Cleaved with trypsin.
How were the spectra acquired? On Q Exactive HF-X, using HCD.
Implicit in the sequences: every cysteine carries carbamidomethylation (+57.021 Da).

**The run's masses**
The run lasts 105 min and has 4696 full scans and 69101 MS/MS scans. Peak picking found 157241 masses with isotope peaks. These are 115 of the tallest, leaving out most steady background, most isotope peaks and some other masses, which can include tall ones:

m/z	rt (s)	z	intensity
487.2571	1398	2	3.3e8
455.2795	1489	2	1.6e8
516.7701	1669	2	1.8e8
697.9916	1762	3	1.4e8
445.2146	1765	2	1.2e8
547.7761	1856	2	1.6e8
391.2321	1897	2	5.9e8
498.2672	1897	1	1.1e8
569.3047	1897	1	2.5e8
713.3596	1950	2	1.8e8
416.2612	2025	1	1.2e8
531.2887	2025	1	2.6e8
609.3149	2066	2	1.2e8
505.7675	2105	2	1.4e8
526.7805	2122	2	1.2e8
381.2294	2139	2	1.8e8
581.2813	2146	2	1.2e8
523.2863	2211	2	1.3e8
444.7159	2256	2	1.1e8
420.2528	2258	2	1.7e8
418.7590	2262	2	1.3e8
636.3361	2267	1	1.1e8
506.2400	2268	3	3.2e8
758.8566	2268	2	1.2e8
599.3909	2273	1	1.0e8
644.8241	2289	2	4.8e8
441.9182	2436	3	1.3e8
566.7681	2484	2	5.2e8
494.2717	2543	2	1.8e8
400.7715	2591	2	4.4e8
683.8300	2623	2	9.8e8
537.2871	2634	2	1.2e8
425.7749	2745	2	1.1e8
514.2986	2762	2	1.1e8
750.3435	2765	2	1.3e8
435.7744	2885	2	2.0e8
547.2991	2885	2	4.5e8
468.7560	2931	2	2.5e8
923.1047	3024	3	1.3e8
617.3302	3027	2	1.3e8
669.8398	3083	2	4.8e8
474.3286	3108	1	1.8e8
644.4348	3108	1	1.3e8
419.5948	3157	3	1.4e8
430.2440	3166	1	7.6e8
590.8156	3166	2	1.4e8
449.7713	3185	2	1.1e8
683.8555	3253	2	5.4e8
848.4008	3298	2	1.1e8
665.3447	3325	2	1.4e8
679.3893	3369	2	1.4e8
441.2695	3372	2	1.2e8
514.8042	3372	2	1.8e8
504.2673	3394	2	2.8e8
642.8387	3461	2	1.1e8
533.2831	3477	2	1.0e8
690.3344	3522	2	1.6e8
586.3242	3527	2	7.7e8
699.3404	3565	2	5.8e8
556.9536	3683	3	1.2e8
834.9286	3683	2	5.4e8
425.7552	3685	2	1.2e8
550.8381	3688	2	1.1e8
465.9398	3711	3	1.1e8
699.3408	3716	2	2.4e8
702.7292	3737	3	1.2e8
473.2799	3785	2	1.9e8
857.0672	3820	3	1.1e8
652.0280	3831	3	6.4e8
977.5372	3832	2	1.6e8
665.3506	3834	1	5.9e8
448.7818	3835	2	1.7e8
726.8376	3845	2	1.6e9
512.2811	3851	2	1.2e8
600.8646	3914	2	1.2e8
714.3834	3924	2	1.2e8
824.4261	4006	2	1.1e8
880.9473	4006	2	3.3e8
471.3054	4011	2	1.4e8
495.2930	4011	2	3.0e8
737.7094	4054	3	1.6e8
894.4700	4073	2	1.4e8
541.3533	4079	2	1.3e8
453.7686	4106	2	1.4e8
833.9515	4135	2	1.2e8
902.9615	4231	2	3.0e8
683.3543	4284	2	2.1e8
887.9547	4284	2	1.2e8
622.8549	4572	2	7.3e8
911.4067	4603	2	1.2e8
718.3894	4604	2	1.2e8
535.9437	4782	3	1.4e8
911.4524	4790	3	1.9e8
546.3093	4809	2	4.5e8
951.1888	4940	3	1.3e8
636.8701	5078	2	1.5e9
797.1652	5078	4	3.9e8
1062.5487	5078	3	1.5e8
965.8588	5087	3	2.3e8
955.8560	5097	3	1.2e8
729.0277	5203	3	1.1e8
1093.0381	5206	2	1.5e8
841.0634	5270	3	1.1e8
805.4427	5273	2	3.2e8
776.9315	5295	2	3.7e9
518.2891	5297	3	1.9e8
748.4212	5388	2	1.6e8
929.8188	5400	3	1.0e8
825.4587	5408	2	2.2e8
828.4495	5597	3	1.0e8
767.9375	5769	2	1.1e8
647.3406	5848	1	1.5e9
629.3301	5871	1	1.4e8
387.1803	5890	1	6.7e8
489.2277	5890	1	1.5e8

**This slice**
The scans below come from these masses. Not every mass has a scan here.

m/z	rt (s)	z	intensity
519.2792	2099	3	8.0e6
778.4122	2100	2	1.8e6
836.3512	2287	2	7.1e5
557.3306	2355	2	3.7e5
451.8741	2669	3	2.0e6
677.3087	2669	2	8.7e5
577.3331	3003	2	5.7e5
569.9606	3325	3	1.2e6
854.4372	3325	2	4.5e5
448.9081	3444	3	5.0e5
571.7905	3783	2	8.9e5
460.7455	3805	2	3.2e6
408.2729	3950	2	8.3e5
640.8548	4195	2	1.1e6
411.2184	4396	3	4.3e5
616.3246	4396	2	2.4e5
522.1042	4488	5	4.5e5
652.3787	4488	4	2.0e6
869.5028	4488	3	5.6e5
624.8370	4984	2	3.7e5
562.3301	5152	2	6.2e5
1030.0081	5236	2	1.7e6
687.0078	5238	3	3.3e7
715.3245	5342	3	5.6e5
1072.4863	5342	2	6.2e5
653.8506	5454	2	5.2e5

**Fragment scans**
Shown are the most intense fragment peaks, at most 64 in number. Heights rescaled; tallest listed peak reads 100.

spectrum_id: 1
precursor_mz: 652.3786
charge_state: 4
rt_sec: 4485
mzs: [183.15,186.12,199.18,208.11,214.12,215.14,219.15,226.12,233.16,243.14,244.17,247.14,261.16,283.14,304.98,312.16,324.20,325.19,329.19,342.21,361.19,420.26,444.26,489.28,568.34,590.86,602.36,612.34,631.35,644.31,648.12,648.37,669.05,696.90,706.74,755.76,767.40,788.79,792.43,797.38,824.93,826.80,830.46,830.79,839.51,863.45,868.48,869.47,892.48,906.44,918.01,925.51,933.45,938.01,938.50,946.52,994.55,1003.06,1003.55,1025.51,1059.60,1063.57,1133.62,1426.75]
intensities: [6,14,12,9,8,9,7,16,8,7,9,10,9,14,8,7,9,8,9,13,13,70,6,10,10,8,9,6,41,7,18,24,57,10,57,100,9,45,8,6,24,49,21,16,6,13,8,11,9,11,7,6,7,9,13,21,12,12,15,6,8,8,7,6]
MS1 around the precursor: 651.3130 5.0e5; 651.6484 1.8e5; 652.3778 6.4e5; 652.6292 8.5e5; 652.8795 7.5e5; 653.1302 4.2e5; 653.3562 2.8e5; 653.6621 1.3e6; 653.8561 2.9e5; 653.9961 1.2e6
Possible sequences:
  KNVFIIGATNRPDIIDGAILRPGR: 99%
Fragment annotation:
329.19 y3 +PGR
839.51 y8
420.26 y8++
590.86 y11++ +IID
648.37 y12++ +D
696.90 y13++ +P
918.01 y17++
612.34 y17+++
946.52 y18++ +G
631.35 y18+++
1003.06 y19++ +I
669.05 y19+++
1059.60 y20++ +I
706.74 y20+++
755.76 y21+++ +F
788.79 y22+++ +V
826.80 y23+++ +N
243.14 b2 +KN
342.21 b3 +V
489.28 b4 +F
602.36 b5 +I
1426.75 b13
938.01 y18-NH3++
994.55 y19-NH3++
226.12 b2-NH3
324.20 b3-H2O
325.19 b3-NH3
648.12 prec-NH3++++
186.12 int NV-CO
214.12 int NV
219.15 int VF-CO
233.16 int FI-CO
247.14 int VF
261.16 int FI
361.19 int NVF
938.50 y18-NH3++ isotope

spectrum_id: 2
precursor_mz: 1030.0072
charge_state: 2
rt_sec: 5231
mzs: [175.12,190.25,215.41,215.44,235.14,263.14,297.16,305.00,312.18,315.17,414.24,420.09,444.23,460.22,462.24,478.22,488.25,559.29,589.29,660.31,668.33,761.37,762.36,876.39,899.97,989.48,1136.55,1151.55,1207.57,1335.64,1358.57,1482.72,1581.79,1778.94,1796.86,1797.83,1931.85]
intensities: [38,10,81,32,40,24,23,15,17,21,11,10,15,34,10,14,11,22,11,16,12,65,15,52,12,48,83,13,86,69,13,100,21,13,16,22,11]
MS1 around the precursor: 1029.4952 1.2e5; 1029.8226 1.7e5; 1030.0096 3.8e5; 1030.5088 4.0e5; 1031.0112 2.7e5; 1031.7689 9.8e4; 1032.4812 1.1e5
Possible sequences:
  YVGGTVFQAFLDTANYHR: 99%
Fragment annotation:
175.12 y1 +R
312.18 y2 +H
589.29 y4 +NY
660.31 y5 +A
761.37 y6 +T
876.39 y7 +D
989.48 y8 +L
1136.55 y9 +F
1207.57 y10 +A
1335.64 y11 +Q
668.33 y11++
1482.72 y12 +F
1581.79 y13 +V
1796.86 y16 +GGT
263.14 b2 +YV
478.22 b5 +GGT
460.22 b5-H2O
559.29 b6-H2O
235.14 a2
315.17 int VGGT

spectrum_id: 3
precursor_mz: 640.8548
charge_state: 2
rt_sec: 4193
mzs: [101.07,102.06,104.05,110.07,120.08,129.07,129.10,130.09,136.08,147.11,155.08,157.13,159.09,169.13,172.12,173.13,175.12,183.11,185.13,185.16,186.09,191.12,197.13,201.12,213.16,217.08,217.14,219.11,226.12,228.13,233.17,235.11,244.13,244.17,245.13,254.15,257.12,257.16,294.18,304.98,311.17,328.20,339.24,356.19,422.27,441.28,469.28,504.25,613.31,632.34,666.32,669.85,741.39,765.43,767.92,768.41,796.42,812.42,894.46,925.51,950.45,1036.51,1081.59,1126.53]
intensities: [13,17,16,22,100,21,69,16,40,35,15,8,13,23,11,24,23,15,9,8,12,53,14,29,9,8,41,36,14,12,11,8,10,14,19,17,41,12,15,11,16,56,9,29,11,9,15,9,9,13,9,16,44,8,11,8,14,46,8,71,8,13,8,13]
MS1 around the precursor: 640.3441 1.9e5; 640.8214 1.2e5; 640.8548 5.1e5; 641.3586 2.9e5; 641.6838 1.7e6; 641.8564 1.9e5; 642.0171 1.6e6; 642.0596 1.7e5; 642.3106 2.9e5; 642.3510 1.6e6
Possible sequences:
  AGAGVLAGFDKFK: 99%
Fragment annotation:
147.11 y1 +K
294.18 y2 +F
422.27 y3 +K
741.39 y6 +GFD
812.42 y7 +A
925.51 y8 +L
1081.59 y10 +GV
129.07 b2 +AG
257.12 b4 +AG
356.19 b5 +V
469.28 b6 +L
129.10 y1-H2O
130.09 y1-NH3
101.07 a2
328.20 a5
441.28 a6
632.34 prec-NH3++
186.09 int GAG
228.13 int AGV
120.08 immonium F

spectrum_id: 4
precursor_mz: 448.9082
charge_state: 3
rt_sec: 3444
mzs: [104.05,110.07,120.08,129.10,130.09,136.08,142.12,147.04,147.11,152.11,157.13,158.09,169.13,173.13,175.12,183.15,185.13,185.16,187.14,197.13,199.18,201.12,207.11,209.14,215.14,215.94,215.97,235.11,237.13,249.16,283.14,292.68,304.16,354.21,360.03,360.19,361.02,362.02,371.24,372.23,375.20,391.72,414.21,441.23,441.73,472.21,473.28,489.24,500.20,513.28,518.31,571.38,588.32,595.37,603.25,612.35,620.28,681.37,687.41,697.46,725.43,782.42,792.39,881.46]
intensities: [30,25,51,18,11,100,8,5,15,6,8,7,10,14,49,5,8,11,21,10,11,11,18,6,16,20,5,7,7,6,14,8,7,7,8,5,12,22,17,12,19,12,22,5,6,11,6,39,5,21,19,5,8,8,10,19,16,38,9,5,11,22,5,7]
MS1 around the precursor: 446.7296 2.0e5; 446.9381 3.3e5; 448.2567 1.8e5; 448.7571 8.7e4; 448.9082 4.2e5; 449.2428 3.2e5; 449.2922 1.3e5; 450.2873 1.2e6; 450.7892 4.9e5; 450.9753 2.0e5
Possible sequences:
  YLHVVLMNAER: 99%
Fragment annotation:
175.12 y1 +R
304.16 y2 +E
375.20 y3 +A
489.24 y4 +N
620.28 y5 +M
414.21 b3 +YLH
513.28 b4 +V
612.35 b5 +V
725.43 b6 +L
158.09 y1-NH3
472.21 y4-NH3
603.25 y5-NH3
354.21 b6-H2O++
249.16 a2
209.14 int HV-CO
237.13 int HV
104.05 immonium M
110.07 immonium H
136.08 immonium Y

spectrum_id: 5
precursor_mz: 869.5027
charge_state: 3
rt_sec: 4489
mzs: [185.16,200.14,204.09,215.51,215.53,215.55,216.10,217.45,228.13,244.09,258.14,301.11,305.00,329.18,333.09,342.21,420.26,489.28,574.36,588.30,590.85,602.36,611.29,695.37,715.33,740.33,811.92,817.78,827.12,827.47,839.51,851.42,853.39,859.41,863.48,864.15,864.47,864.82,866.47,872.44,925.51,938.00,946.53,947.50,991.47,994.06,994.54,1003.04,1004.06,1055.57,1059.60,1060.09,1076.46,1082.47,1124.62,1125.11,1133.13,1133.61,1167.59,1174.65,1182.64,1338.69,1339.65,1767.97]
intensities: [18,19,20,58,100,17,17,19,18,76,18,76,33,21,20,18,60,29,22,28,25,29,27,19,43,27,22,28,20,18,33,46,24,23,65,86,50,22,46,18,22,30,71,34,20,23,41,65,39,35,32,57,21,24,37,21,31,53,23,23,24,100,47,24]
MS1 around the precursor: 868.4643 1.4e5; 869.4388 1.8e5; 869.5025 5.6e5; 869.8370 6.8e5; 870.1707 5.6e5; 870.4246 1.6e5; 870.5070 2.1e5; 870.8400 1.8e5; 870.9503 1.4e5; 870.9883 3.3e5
Same neutral mass as scan 1, in a different charge state and at about the same time. The peaks in common include that scan's b5, y3, y8, y8++, y11++, y18++, y19++ and y20++.
Possible sequences:
  KNVFIIGATNRPDIIDGAILRPGR: 90%
Fragment annotation:
329.18 y3 +PGR
839.51 y8
420.26 y8++
590.85 y11++ +IID
946.53 y18++
1003.04 y19++ +I
1059.60 y20++ +I
1133.13 y21++ +F
342.21 b3 +KNV
489.28 b4 +F
602.36 b5 +I
1767.97 b16
938.00 y18-NH3++
994.06 y19-H2O++
994.54 y19-NH3++
1124.62 y21-NH3++
574.36 a5
863.48 prec-H2O+++
611.29 int PDIIDG
1060.09 y20++ isotope

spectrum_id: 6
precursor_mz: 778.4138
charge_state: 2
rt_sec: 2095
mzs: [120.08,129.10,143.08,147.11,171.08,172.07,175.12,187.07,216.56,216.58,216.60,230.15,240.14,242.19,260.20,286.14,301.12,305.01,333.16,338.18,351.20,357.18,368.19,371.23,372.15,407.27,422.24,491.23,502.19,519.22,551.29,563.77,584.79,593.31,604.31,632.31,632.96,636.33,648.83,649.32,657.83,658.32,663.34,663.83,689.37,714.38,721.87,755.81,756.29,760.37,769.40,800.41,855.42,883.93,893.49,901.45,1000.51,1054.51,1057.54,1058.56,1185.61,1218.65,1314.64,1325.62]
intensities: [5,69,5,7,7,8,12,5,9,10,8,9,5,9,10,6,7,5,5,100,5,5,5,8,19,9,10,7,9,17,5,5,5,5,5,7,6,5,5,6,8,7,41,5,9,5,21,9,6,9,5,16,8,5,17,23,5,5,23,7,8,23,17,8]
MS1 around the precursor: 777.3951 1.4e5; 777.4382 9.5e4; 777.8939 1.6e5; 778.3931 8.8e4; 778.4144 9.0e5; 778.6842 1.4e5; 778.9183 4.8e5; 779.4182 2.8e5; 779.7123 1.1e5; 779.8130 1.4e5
Possible sequences:
  IKEQGVTHPIDYR: 99%
Fragment annotation:
175.12 y1 +R
338.18 y2 +Y
663.34 y5 +PID
800.41 y6 +H
901.45 y7 +T
1000.51 y8 +V
1057.54 y9 +G
1185.61 y10 +Q
593.31 y10++
1314.64 y11 +E
657.83 y11++
721.87 y12++ +K
242.19 b2 +IK
371.23 b3 +E
893.49 b8
1218.65 b11 +PID
584.79 y10-NH3++
648.83 y11-H2O++
649.32 y11-NH3++
769.40 prec-H2O++

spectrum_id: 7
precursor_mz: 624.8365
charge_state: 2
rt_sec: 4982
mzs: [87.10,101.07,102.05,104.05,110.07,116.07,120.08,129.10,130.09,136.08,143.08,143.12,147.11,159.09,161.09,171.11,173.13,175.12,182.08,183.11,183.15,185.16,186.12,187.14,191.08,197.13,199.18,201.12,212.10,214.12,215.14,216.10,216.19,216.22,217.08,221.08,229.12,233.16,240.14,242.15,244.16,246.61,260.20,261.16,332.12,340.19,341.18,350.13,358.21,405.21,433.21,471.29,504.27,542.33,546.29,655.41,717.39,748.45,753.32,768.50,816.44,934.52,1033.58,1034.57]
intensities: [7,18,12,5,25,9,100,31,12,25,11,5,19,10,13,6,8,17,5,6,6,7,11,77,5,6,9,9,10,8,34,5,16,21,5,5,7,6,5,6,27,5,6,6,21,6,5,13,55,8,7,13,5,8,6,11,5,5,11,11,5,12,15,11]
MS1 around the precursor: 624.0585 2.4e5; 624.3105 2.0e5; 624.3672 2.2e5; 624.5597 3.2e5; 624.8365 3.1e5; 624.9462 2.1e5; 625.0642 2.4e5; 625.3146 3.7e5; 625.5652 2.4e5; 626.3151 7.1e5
Possible sequences:
  DSFMLIALPNK: 99%
Fragment annotation:
147.11 y1 +K
261.16 y2 +N
358.21 y3 +P
471.29 y4 +L
542.33 y5 +A
655.41 y6 +I
768.50 y7 +L
350.13 b3 +DSF
129.10 y1-H2O
130.09 y1-NH3
332.12 b3-H2O
104.05 immonium M
120.08 immonium F

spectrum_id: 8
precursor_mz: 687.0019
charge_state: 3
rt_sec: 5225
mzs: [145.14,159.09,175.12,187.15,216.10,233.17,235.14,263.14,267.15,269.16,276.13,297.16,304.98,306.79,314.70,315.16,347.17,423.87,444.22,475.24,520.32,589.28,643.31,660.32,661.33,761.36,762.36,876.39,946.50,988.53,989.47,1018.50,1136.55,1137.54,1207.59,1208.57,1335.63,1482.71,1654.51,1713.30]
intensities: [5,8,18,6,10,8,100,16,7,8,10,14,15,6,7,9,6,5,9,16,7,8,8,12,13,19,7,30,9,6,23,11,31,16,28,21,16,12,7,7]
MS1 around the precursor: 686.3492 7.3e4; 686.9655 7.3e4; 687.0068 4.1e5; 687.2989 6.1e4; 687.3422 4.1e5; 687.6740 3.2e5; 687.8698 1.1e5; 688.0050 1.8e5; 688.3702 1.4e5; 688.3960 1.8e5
Same neutral mass as scan 2, in a different charge state and at about the same time. Recurring here: that scan's y5, y6, y7, y8, y9, y10, y11 and y12.
Possible sequences:
  YVGGTVFQAFLDTANYHR: 90%
Fragment annotation:
175.12 y1 +R
475.24 y3 +YH
589.28 y4 +N
660.32 y5 +A
761.36 y6 +T
876.39 y7 +D
989.47 y8 +L
1136.55 y9 +F
1207.59 y10 +A
1335.63 y11 +Q
1482.71 y12 +F
263.14 b2 +YV
235.14 a2
216.10 int GGT
276.13 int FQ
315.16 int VGGT

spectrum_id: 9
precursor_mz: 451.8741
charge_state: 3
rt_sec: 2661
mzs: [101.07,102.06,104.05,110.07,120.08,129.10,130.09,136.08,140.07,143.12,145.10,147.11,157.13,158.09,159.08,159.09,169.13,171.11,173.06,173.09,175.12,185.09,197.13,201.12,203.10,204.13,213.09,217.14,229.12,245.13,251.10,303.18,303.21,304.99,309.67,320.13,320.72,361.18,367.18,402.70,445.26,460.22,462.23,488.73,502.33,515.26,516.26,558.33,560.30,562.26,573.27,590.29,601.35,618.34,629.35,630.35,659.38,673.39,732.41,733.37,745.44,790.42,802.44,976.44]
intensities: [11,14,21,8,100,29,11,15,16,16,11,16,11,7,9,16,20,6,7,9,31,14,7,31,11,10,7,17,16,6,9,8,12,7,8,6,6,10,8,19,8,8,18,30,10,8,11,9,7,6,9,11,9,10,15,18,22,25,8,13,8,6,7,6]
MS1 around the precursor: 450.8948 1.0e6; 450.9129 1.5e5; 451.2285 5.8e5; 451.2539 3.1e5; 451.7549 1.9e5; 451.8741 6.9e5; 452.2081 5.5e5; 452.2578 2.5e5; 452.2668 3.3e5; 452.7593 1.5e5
Possible sequences:
  ETFGDADWEKR: 99%
Fragment annotation:
175.12 y1 +R
303.21 y2 +K
618.34 y4 +WE
309.67 y4++
733.37 y5 +D
367.18 y5++
402.70 y6++ +A
460.22 y7++ +D
976.44 y8 +G
488.73 y8++
562.26 y9++ +F
158.09 y1-NH3
213.09 b2-H2O
102.06 a1
203.10 a2
320.13 int FGD
120.08 immonium F
159.09 immonium W

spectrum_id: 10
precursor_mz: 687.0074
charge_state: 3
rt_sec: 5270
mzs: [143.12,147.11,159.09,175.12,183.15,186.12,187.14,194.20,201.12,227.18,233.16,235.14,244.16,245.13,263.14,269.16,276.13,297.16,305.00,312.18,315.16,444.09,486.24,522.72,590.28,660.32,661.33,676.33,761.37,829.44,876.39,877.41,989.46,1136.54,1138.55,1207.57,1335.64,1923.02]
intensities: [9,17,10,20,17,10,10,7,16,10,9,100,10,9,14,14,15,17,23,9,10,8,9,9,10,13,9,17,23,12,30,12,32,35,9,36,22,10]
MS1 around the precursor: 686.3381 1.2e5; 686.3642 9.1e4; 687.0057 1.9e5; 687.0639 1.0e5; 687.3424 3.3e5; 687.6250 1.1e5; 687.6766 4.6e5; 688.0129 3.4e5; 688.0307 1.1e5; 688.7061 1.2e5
Same neutral mass as scan 2, at another charge. Shared peaks include that scan's y2, y5, y6, y7, y8, y9, y10 and y11.
Possible sequences:
  YVGGTVFQAFLDTANYHR: 99%
Fragment annotation:
175.12 y1 +R
312.18 y2 +H
660.32 y5 +ANY
761.37 y6 +T
876.39 y7 +D
989.46 y8 +L
1136.54 y9 +F
1207.57 y10 +A
1335.64 y11 +Q
263.14 b2 +YV
486.24 y8-H2O++
245.13 b2-H2O
235.14 a2
201.12 int TV
276.13 int FQ
315.16 int VGGT

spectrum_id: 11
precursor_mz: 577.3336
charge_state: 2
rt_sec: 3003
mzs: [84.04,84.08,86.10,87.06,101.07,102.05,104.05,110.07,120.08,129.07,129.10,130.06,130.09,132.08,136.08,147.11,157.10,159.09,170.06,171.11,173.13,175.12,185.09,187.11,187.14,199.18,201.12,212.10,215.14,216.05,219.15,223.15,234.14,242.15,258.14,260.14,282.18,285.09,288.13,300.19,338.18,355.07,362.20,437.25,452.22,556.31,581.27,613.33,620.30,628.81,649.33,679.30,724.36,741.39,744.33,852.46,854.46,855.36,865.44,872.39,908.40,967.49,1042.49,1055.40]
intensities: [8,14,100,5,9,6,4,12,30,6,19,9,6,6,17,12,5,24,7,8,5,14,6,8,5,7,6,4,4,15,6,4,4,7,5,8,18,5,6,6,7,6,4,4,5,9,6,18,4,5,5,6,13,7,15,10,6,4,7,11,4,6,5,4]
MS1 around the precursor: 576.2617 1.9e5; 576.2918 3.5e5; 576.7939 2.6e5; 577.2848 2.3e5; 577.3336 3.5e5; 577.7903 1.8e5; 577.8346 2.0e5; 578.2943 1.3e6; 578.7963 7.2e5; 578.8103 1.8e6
Possible sequences:
  VSLIQGPPGTGK: 99%
Fragment annotation:
147.11 y1 +K
556.31 y6
613.33 y7 +G
741.39 y8 +Q
187.11 b2 +VS
300.19 b3 +L
129.10 y1-H2O
130.09 y1-NH3
724.36 y8-NH3
282.18 b3-H2O
84.04 immonium Q-NH3
84.08 immonium K-NH3
86.10 immonium L/I
101.07 immonium Q

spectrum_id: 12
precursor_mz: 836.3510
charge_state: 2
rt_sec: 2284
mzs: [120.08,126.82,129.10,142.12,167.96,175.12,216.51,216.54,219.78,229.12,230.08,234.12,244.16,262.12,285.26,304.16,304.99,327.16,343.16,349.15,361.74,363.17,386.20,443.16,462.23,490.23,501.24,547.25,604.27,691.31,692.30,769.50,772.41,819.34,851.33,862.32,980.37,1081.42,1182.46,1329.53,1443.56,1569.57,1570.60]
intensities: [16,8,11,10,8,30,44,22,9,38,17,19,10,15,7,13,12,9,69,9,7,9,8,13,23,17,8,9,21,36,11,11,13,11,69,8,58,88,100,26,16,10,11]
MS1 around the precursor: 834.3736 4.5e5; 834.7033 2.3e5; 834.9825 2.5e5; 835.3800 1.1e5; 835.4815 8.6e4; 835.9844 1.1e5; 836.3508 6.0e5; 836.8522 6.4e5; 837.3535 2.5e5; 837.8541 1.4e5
Possible sequences:
  IDNFTTECSGNEER: 99%
Fragment annotation:
175.12 y1 +R
304.16 y2 +E
547.25 y4 +NE
604.27 y5 +G
691.31 y6 +S
851.33 y7 +C
980.37 y8 +E
1081.42 y9 +T
1182.46 y10 +T
1329.53 y11 +F
1443.56 y12 +N
229.12 b2 +ID
343.16 b3 +N
490.23 b4 +F
462.23 a4
230.08 int DN
234.12 int NF-CO
262.12 int NF
363.17 int NFT
120.08 immonium F

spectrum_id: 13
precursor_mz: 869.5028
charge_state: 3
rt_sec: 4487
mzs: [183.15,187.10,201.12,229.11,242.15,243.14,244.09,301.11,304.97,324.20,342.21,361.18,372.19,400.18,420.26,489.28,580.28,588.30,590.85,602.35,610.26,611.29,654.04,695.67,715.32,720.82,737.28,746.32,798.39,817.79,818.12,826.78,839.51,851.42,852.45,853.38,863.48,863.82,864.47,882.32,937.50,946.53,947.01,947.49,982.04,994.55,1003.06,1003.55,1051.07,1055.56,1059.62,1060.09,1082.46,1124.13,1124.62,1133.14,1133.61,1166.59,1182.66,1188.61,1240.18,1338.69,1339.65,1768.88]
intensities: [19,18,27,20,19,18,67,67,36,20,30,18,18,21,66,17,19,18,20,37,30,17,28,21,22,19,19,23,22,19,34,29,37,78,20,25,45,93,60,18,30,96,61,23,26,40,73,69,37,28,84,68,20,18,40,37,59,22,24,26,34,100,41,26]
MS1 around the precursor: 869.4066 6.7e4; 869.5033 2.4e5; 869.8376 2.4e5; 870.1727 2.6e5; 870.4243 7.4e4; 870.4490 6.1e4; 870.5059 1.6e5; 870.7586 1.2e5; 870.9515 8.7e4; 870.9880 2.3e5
Same precursor as scan 5 and at about the same time. The peaks in common include that scan's b5, y8, y8++, y11++, y18++, y19++, y20++ and y21++.
Possible sequences:
  KNVFIIGATNRPDIIDGAILRPGR: 90%
Fragment annotation:
839.51 y8
420.26 y8++
590.85 y11++ +IID
946.53 y18++
1003.06 y19++ +I
1059.62 y20++ +I
1133.14 y21++ +F
1182.66 y22++ +V
243.14 b2 +KN
342.21 b3 +V
489.28 b4 +F
602.35 b5 +I
937.50 y9-NH3
994.55 y19-NH3++
1124.13 y21-H2O++
1124.62 y21-NH3++
324.20 b3-H2O
863.48 prec-H2O+++
863.82 prec-NH3+++
242.15 int IGA
244.09 int DGA

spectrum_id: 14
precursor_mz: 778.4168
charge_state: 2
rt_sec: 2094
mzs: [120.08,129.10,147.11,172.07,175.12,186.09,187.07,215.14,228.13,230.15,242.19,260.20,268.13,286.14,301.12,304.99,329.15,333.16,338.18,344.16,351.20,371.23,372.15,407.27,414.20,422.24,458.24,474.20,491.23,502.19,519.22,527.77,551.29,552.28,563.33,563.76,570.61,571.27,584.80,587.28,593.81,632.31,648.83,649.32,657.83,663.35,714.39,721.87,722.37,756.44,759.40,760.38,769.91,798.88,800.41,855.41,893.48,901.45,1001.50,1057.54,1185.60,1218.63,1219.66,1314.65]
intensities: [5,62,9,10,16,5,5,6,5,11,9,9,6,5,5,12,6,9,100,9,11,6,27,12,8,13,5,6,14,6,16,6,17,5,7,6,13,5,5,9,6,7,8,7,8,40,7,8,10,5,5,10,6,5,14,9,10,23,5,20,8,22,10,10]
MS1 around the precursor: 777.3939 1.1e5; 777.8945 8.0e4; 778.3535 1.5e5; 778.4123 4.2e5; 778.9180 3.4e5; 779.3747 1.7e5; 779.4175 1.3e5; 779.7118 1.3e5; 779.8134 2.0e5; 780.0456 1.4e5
The same precursor as scan 6 and at about the same time. Recurring here: that scan's y5, y6, y7, y9, y10, y11, y11++ and y12++.
Possible sequences:
  IKEQGVTHPIDYR: 99%
Fragment annotation:
175.12 y1 +R
338.18 y2 +Y
663.35 y5 +PID
800.41 y6 +H
901.45 y7 +T
1057.54 y9 +GV
1185.60 y10 +Q
1314.65 y11 +E
657.83 y11++
721.87 y12++ +K
242.19 b2 +IK
371.23 b3 +E
893.48 b8
584.80 y10-NH3++
648.83 y11-H2O++
649.32 y11-NH3++
769.91 prec-NH3++
186.09 int QG
414.20 int EQGV
722.37 y12++ isotope

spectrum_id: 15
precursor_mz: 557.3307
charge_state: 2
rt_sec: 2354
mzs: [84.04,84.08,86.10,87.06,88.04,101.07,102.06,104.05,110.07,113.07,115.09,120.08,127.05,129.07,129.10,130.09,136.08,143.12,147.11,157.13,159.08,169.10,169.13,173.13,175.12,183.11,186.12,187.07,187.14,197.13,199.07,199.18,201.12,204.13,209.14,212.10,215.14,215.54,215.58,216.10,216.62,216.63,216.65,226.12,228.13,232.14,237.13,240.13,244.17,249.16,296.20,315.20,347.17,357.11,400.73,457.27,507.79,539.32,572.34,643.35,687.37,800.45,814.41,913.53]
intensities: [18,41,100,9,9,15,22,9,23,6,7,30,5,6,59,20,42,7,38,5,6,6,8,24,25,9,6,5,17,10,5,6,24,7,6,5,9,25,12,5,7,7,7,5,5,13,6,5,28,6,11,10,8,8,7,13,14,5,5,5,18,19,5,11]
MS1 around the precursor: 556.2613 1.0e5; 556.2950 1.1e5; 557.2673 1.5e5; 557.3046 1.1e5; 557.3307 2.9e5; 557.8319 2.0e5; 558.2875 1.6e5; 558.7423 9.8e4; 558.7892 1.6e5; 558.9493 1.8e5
Possible sequences:
  VTILDKEAPK: 99%
Fragment annotation:
147.11 y1 +K
244.17 y2 +P
315.20 y3 +A
572.34 y5 +KE
687.37 y6 +D
800.45 y7 +L
400.73 y7++
913.53 y8 +I
457.27 y8++
507.79 y9++ +T
201.12 b2 +VT
129.10 y1-H2O
130.09 y1-NH3
183.11 b2-H2O
296.20 b3-H2O
173.13 a2
84.04 immonium E-H2O
84.08 immonium K-NH3
86.10 immonium L/I
88.04 immonium D
102.06 immonium E

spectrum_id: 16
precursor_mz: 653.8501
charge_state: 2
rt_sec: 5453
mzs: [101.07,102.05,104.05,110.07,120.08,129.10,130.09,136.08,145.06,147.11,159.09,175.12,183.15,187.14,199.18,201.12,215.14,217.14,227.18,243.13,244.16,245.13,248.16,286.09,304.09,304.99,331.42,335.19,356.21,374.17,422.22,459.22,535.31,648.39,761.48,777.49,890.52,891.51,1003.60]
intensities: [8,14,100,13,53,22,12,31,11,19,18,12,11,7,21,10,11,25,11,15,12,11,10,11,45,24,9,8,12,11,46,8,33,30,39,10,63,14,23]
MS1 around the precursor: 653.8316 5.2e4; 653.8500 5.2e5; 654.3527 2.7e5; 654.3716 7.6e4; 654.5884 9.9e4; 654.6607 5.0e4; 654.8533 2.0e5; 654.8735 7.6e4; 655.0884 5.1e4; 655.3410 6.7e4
Possible sequences:
  GDMLELILSSTK: 99%
Fragment annotation:
147.11 y1 +K
248.16 y2 +T
335.19 y3 +S
422.22 y4 +S
535.31 y5 +L
648.39 y6 +I
761.48 y7 +L
890.52 y8 +E
1003.60 y9 +L
304.09 b3 +GDM
129.10 y1-H2O
130.09 y1-NH3
286.09 b3-H2O
145.06 a2
199.18 int LI-CO
201.12 int LS
215.14 int LE-CO
217.14 int ML-CO
227.18 int LI
243.13 int LE
245.13 int ML
356.21 int LEL
374.17 int MLE
102.05 immonium E
104.05 immonium M

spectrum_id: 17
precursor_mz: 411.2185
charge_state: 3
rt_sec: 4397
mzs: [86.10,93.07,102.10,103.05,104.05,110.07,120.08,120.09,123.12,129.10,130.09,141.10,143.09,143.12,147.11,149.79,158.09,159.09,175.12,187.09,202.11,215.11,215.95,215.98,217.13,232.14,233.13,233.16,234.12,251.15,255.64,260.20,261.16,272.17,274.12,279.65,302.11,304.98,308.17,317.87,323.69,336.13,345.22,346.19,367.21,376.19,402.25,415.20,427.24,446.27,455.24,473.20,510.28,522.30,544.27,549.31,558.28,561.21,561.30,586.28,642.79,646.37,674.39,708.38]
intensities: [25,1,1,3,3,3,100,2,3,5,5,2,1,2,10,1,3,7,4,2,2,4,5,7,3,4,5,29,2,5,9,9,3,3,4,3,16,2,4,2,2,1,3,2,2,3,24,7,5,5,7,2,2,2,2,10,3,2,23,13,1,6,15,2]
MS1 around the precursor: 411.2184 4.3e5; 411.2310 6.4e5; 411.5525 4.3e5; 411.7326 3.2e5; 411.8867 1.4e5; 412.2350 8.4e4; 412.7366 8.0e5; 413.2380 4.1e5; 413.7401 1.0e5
Possible sequences:
  LHGFMPFGIGR: 99%
Fragment annotation:
175.12 y1 +R
232.14 y2 +G
345.22 y3 +I
402.25 y4 +G
549.31 y5 +F
646.37 y6 +P
323.69 y6++
251.15 b2 +LH
308.17 b3 +G
455.24 b4 +F
586.28 b5 +M
158.09 y1-NH3
215.11 y2-NH3
427.24 a4
558.28 a5
473.20 int HGFM
86.10 immonium L/I
104.05 immonium M
110.07 immonium H
120.08 immonium F

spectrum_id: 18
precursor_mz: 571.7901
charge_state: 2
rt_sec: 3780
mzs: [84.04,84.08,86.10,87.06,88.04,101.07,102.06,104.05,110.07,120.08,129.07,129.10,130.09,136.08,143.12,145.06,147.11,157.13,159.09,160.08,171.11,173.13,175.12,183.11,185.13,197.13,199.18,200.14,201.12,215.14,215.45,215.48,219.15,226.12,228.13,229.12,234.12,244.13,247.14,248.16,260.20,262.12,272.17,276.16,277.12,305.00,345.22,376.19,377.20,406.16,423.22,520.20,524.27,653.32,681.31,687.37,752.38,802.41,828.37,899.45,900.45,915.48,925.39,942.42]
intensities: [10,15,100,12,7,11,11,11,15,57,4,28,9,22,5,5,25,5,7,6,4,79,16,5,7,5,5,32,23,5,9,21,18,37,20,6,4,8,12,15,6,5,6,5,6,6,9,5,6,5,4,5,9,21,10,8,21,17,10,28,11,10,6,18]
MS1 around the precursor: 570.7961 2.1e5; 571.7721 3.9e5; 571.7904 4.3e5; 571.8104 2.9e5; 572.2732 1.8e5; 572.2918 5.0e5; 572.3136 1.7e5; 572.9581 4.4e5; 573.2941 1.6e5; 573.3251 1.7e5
Possible sequences:
  GSVFVEFETK: 99%
Fragment annotation:
147.11 y1 +K
248.16 y2 +T
377.20 y3 +E
524.27 y4 +F
653.32 y5 +E
752.38 y6 +V
899.45 y7 +F
145.06 b2 +GS
244.13 b3 +V
129.10 y1-H2O
130.09 y1-NH3
226.12 b3-H2O
376.19 int FVE
406.16 int EFE
84.04 immonium E-H2O
84.08 immonium K-NH3
102.06 immonium E
120.08 immonium F
Looks chimeric with: SLNFEEFEK (2+, m/z 571.77): b2 201.12, y2 276.16, y3 423.22, y5 681.31, y6 828.37, y7 942.42

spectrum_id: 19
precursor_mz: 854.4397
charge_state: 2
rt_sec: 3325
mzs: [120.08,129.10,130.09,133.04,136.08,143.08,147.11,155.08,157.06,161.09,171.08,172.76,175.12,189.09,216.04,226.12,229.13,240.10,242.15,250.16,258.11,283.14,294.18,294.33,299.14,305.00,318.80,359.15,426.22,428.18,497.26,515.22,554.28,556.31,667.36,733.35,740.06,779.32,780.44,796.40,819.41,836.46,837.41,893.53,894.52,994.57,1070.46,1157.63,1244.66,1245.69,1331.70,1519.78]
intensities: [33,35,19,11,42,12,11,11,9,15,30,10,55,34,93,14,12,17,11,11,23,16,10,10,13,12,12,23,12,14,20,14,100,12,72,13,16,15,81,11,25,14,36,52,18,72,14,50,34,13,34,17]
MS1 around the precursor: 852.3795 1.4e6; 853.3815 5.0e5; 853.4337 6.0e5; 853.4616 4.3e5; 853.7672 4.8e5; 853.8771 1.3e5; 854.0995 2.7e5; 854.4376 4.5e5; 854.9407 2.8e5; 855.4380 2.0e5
Possible sequences:
  STSTSSYTILLGAHNR: 99%
Fragment annotation:
175.12 y1 +R
426.22 y3 +HN
497.26 y4 +A
554.28 y5 +G
667.36 y6 +L
780.44 y7 +L
893.53 y8 +I
994.57 y9 +T
1157.63 y10 +Y
1244.66 y11 +S
1331.70 y12 +S
1519.78 y14 +ST
189.09 b2 +ST
171.08 b2-H2O
258.11 b3-H2O
359.15 b4-H2O
161.09 a2
136.08 immonium Y

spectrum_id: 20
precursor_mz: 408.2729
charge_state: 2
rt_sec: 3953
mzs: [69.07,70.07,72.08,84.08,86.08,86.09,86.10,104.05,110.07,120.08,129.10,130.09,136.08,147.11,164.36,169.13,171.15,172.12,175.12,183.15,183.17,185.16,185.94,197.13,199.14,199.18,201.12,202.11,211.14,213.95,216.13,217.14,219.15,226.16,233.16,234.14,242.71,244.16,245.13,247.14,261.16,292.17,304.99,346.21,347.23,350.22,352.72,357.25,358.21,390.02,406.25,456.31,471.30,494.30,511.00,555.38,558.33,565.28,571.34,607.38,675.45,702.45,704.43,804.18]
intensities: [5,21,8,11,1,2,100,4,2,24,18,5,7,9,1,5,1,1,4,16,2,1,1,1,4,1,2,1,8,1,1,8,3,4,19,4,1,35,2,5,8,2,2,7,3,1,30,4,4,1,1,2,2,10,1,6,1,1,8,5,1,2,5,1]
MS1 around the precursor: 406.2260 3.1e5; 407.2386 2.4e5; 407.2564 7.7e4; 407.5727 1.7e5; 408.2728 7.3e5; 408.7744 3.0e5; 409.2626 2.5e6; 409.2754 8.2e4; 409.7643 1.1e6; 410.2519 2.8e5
Possible sequences:
  IFVVIPK: 95%
Fragment annotation:
147.11 y1 +K
244.16 y2 +P
357.25 y3 +I
456.31 y4 +V
555.38 y5 +V
702.45 y6 +F
261.16 b2 +IF
129.10 y1-H2O
130.09 y1-NH3
226.16 y2-H2O
233.16 a2
171.15 int VV-CO
183.15 int IP-CO
199.14 int VV
211.14 int IP
219.15 int FV-CO
247.14 int FV
346.21 int FVV
70.07 immonium P
72.08 immonium V
84.08 immonium K-NH3
86.10 immonium L/I
120.08 immonium F

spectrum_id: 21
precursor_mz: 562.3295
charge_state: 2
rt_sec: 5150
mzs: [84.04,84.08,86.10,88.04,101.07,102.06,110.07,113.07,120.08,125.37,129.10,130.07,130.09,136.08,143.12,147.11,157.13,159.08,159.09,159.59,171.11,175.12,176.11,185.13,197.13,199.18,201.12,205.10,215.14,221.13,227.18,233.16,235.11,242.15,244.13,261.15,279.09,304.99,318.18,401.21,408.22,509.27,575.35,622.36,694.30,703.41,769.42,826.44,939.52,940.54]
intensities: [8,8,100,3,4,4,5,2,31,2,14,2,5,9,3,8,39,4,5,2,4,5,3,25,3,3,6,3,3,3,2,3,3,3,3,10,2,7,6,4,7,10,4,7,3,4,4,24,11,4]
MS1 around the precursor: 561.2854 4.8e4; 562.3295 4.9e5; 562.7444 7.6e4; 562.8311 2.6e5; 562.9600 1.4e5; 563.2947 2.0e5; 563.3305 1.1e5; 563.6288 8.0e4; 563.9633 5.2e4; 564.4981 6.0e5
Possible sequences:
  ALIGFLTFNK: 99%
Fragment annotation:
147.11 y1 +K
261.15 y2 +N
408.22 y3 +F
509.27 y4 +T
622.36 y5 +L
769.42 y6 +F
826.44 y7 +G
939.52 y8 +I
185.13 b2 +AL
129.10 y1-H2O
130.09 y1-NH3
244.13 y2-NH3
157.13 a2
143.12 int IG-CO
171.11 int IG
199.18 int LI-CO
205.10 int GF
215.14 int LT
227.18 int LI
318.18 int IGF
84.08 immonium K-NH3
86.10 immonium L/I
120.08 immonium F

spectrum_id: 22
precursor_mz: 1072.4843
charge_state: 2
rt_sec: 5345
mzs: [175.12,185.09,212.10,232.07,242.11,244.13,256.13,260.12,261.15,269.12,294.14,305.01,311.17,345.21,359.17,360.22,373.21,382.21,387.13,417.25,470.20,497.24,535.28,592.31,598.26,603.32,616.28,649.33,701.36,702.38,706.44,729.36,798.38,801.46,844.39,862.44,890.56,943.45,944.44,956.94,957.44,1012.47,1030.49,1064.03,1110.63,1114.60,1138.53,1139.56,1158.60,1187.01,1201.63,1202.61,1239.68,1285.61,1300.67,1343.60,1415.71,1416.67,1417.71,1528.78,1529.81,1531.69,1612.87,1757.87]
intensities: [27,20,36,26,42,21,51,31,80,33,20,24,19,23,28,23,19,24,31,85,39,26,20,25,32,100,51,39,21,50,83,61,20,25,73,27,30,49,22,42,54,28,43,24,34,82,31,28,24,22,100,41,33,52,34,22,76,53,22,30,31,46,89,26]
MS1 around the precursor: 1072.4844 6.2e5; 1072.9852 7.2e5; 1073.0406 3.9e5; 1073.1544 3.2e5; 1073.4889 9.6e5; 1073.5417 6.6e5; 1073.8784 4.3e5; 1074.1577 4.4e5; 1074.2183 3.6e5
Possible sequences:
  ACPNGIDMFFENVGGPGFSK: 90%
Fragment annotation:
535.28 y5
592.31 y6 +G
649.33 y7 +G
862.44 y9 +NV
1138.53 y11 +FE
1285.61 y12 +F
1416.67 y13 +M
1531.69 y14 +D
956.94 y18++
232.07 b2 +AC
957.44 y18++ isotope

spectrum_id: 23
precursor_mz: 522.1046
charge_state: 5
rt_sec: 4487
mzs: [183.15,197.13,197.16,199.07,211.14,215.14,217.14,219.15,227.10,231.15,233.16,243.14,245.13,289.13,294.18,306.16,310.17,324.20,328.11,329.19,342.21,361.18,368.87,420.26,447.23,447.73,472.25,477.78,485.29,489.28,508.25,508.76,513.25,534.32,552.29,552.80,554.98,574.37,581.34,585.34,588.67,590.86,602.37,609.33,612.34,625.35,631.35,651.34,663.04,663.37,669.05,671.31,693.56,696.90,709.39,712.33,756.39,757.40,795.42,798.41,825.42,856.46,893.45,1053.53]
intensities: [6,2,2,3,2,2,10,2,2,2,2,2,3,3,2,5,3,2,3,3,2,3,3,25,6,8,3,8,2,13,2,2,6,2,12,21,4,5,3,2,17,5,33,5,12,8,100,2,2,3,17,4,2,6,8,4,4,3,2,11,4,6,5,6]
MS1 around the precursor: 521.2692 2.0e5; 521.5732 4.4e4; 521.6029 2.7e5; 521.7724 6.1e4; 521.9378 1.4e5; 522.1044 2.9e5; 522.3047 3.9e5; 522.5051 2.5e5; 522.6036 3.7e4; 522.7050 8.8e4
The same neutral mass as scan 13, in a different charge state and at about the same time. The peaks in common include that scan's b2, b3, b4, b5, y8++ and y11++.
Possible sequences:
  KNVFIIGATNRPDIIDGAILRPGR: 99%
Fragment annotation:
329.19 y3 +PGR
420.26 y8++
477.78 y9++ +D
534.32 y10++ +I
590.86 y11++ +I
696.90 y13++ +PD
554.98 y15+++ +NR
588.67 y16+++ +T
612.34 y17+++ +A
631.35 y18+++ +G
669.05 y19+++ +I
243.14 b2 +KN
342.21 b3 +V
489.28 b4 +F
602.37 b5 +I
324.20 b3-H2O
472.25 b4-NH3
585.34 b5-NH3
574.37 a5
361.18 int NVF

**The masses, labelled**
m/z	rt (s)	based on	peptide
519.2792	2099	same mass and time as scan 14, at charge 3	IKEQGVTHPIDYR
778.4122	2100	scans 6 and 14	IKEQGVTHPIDYR
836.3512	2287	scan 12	IDNFTTECSGNEER
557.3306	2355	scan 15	VTILDKEAPK
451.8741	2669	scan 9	ETFGDADWEKR
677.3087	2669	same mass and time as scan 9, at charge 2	ETFGDADWEKR
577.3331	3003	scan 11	VSLIQGPPGTGK
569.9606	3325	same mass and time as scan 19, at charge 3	STSTSSYTILLGAHNR
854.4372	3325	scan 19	STSTSSYTILLGAHNR
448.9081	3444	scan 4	YLHVVLMNAER
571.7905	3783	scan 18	GSVFVEFETK
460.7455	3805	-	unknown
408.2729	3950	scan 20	IFVVIPK
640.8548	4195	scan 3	AGAGVLAGFDKFK
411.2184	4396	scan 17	LHGFMPFGIGR
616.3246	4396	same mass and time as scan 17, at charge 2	LHGFMPFGIGR
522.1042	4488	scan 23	KNVFIIGATNRPDIIDGAILRPGR
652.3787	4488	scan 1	KNVFIIGATNRPDIIDGAILRPGR
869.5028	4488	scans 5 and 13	KNVFIIGATNRPDIIDGAILRPGR
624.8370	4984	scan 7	DSFMLIALPNK
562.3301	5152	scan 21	ALIGFLTFNK
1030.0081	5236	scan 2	YVGGTVFQAFLDTANYHR
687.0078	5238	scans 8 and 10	YVGGTVFQAFLDTANYHR
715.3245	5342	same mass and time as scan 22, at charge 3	ACPNGIDMFFENVGGPGFSK
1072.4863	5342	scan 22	ACPNGIDMFFENVGGPGFSK
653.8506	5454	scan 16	GDMLELILSSTK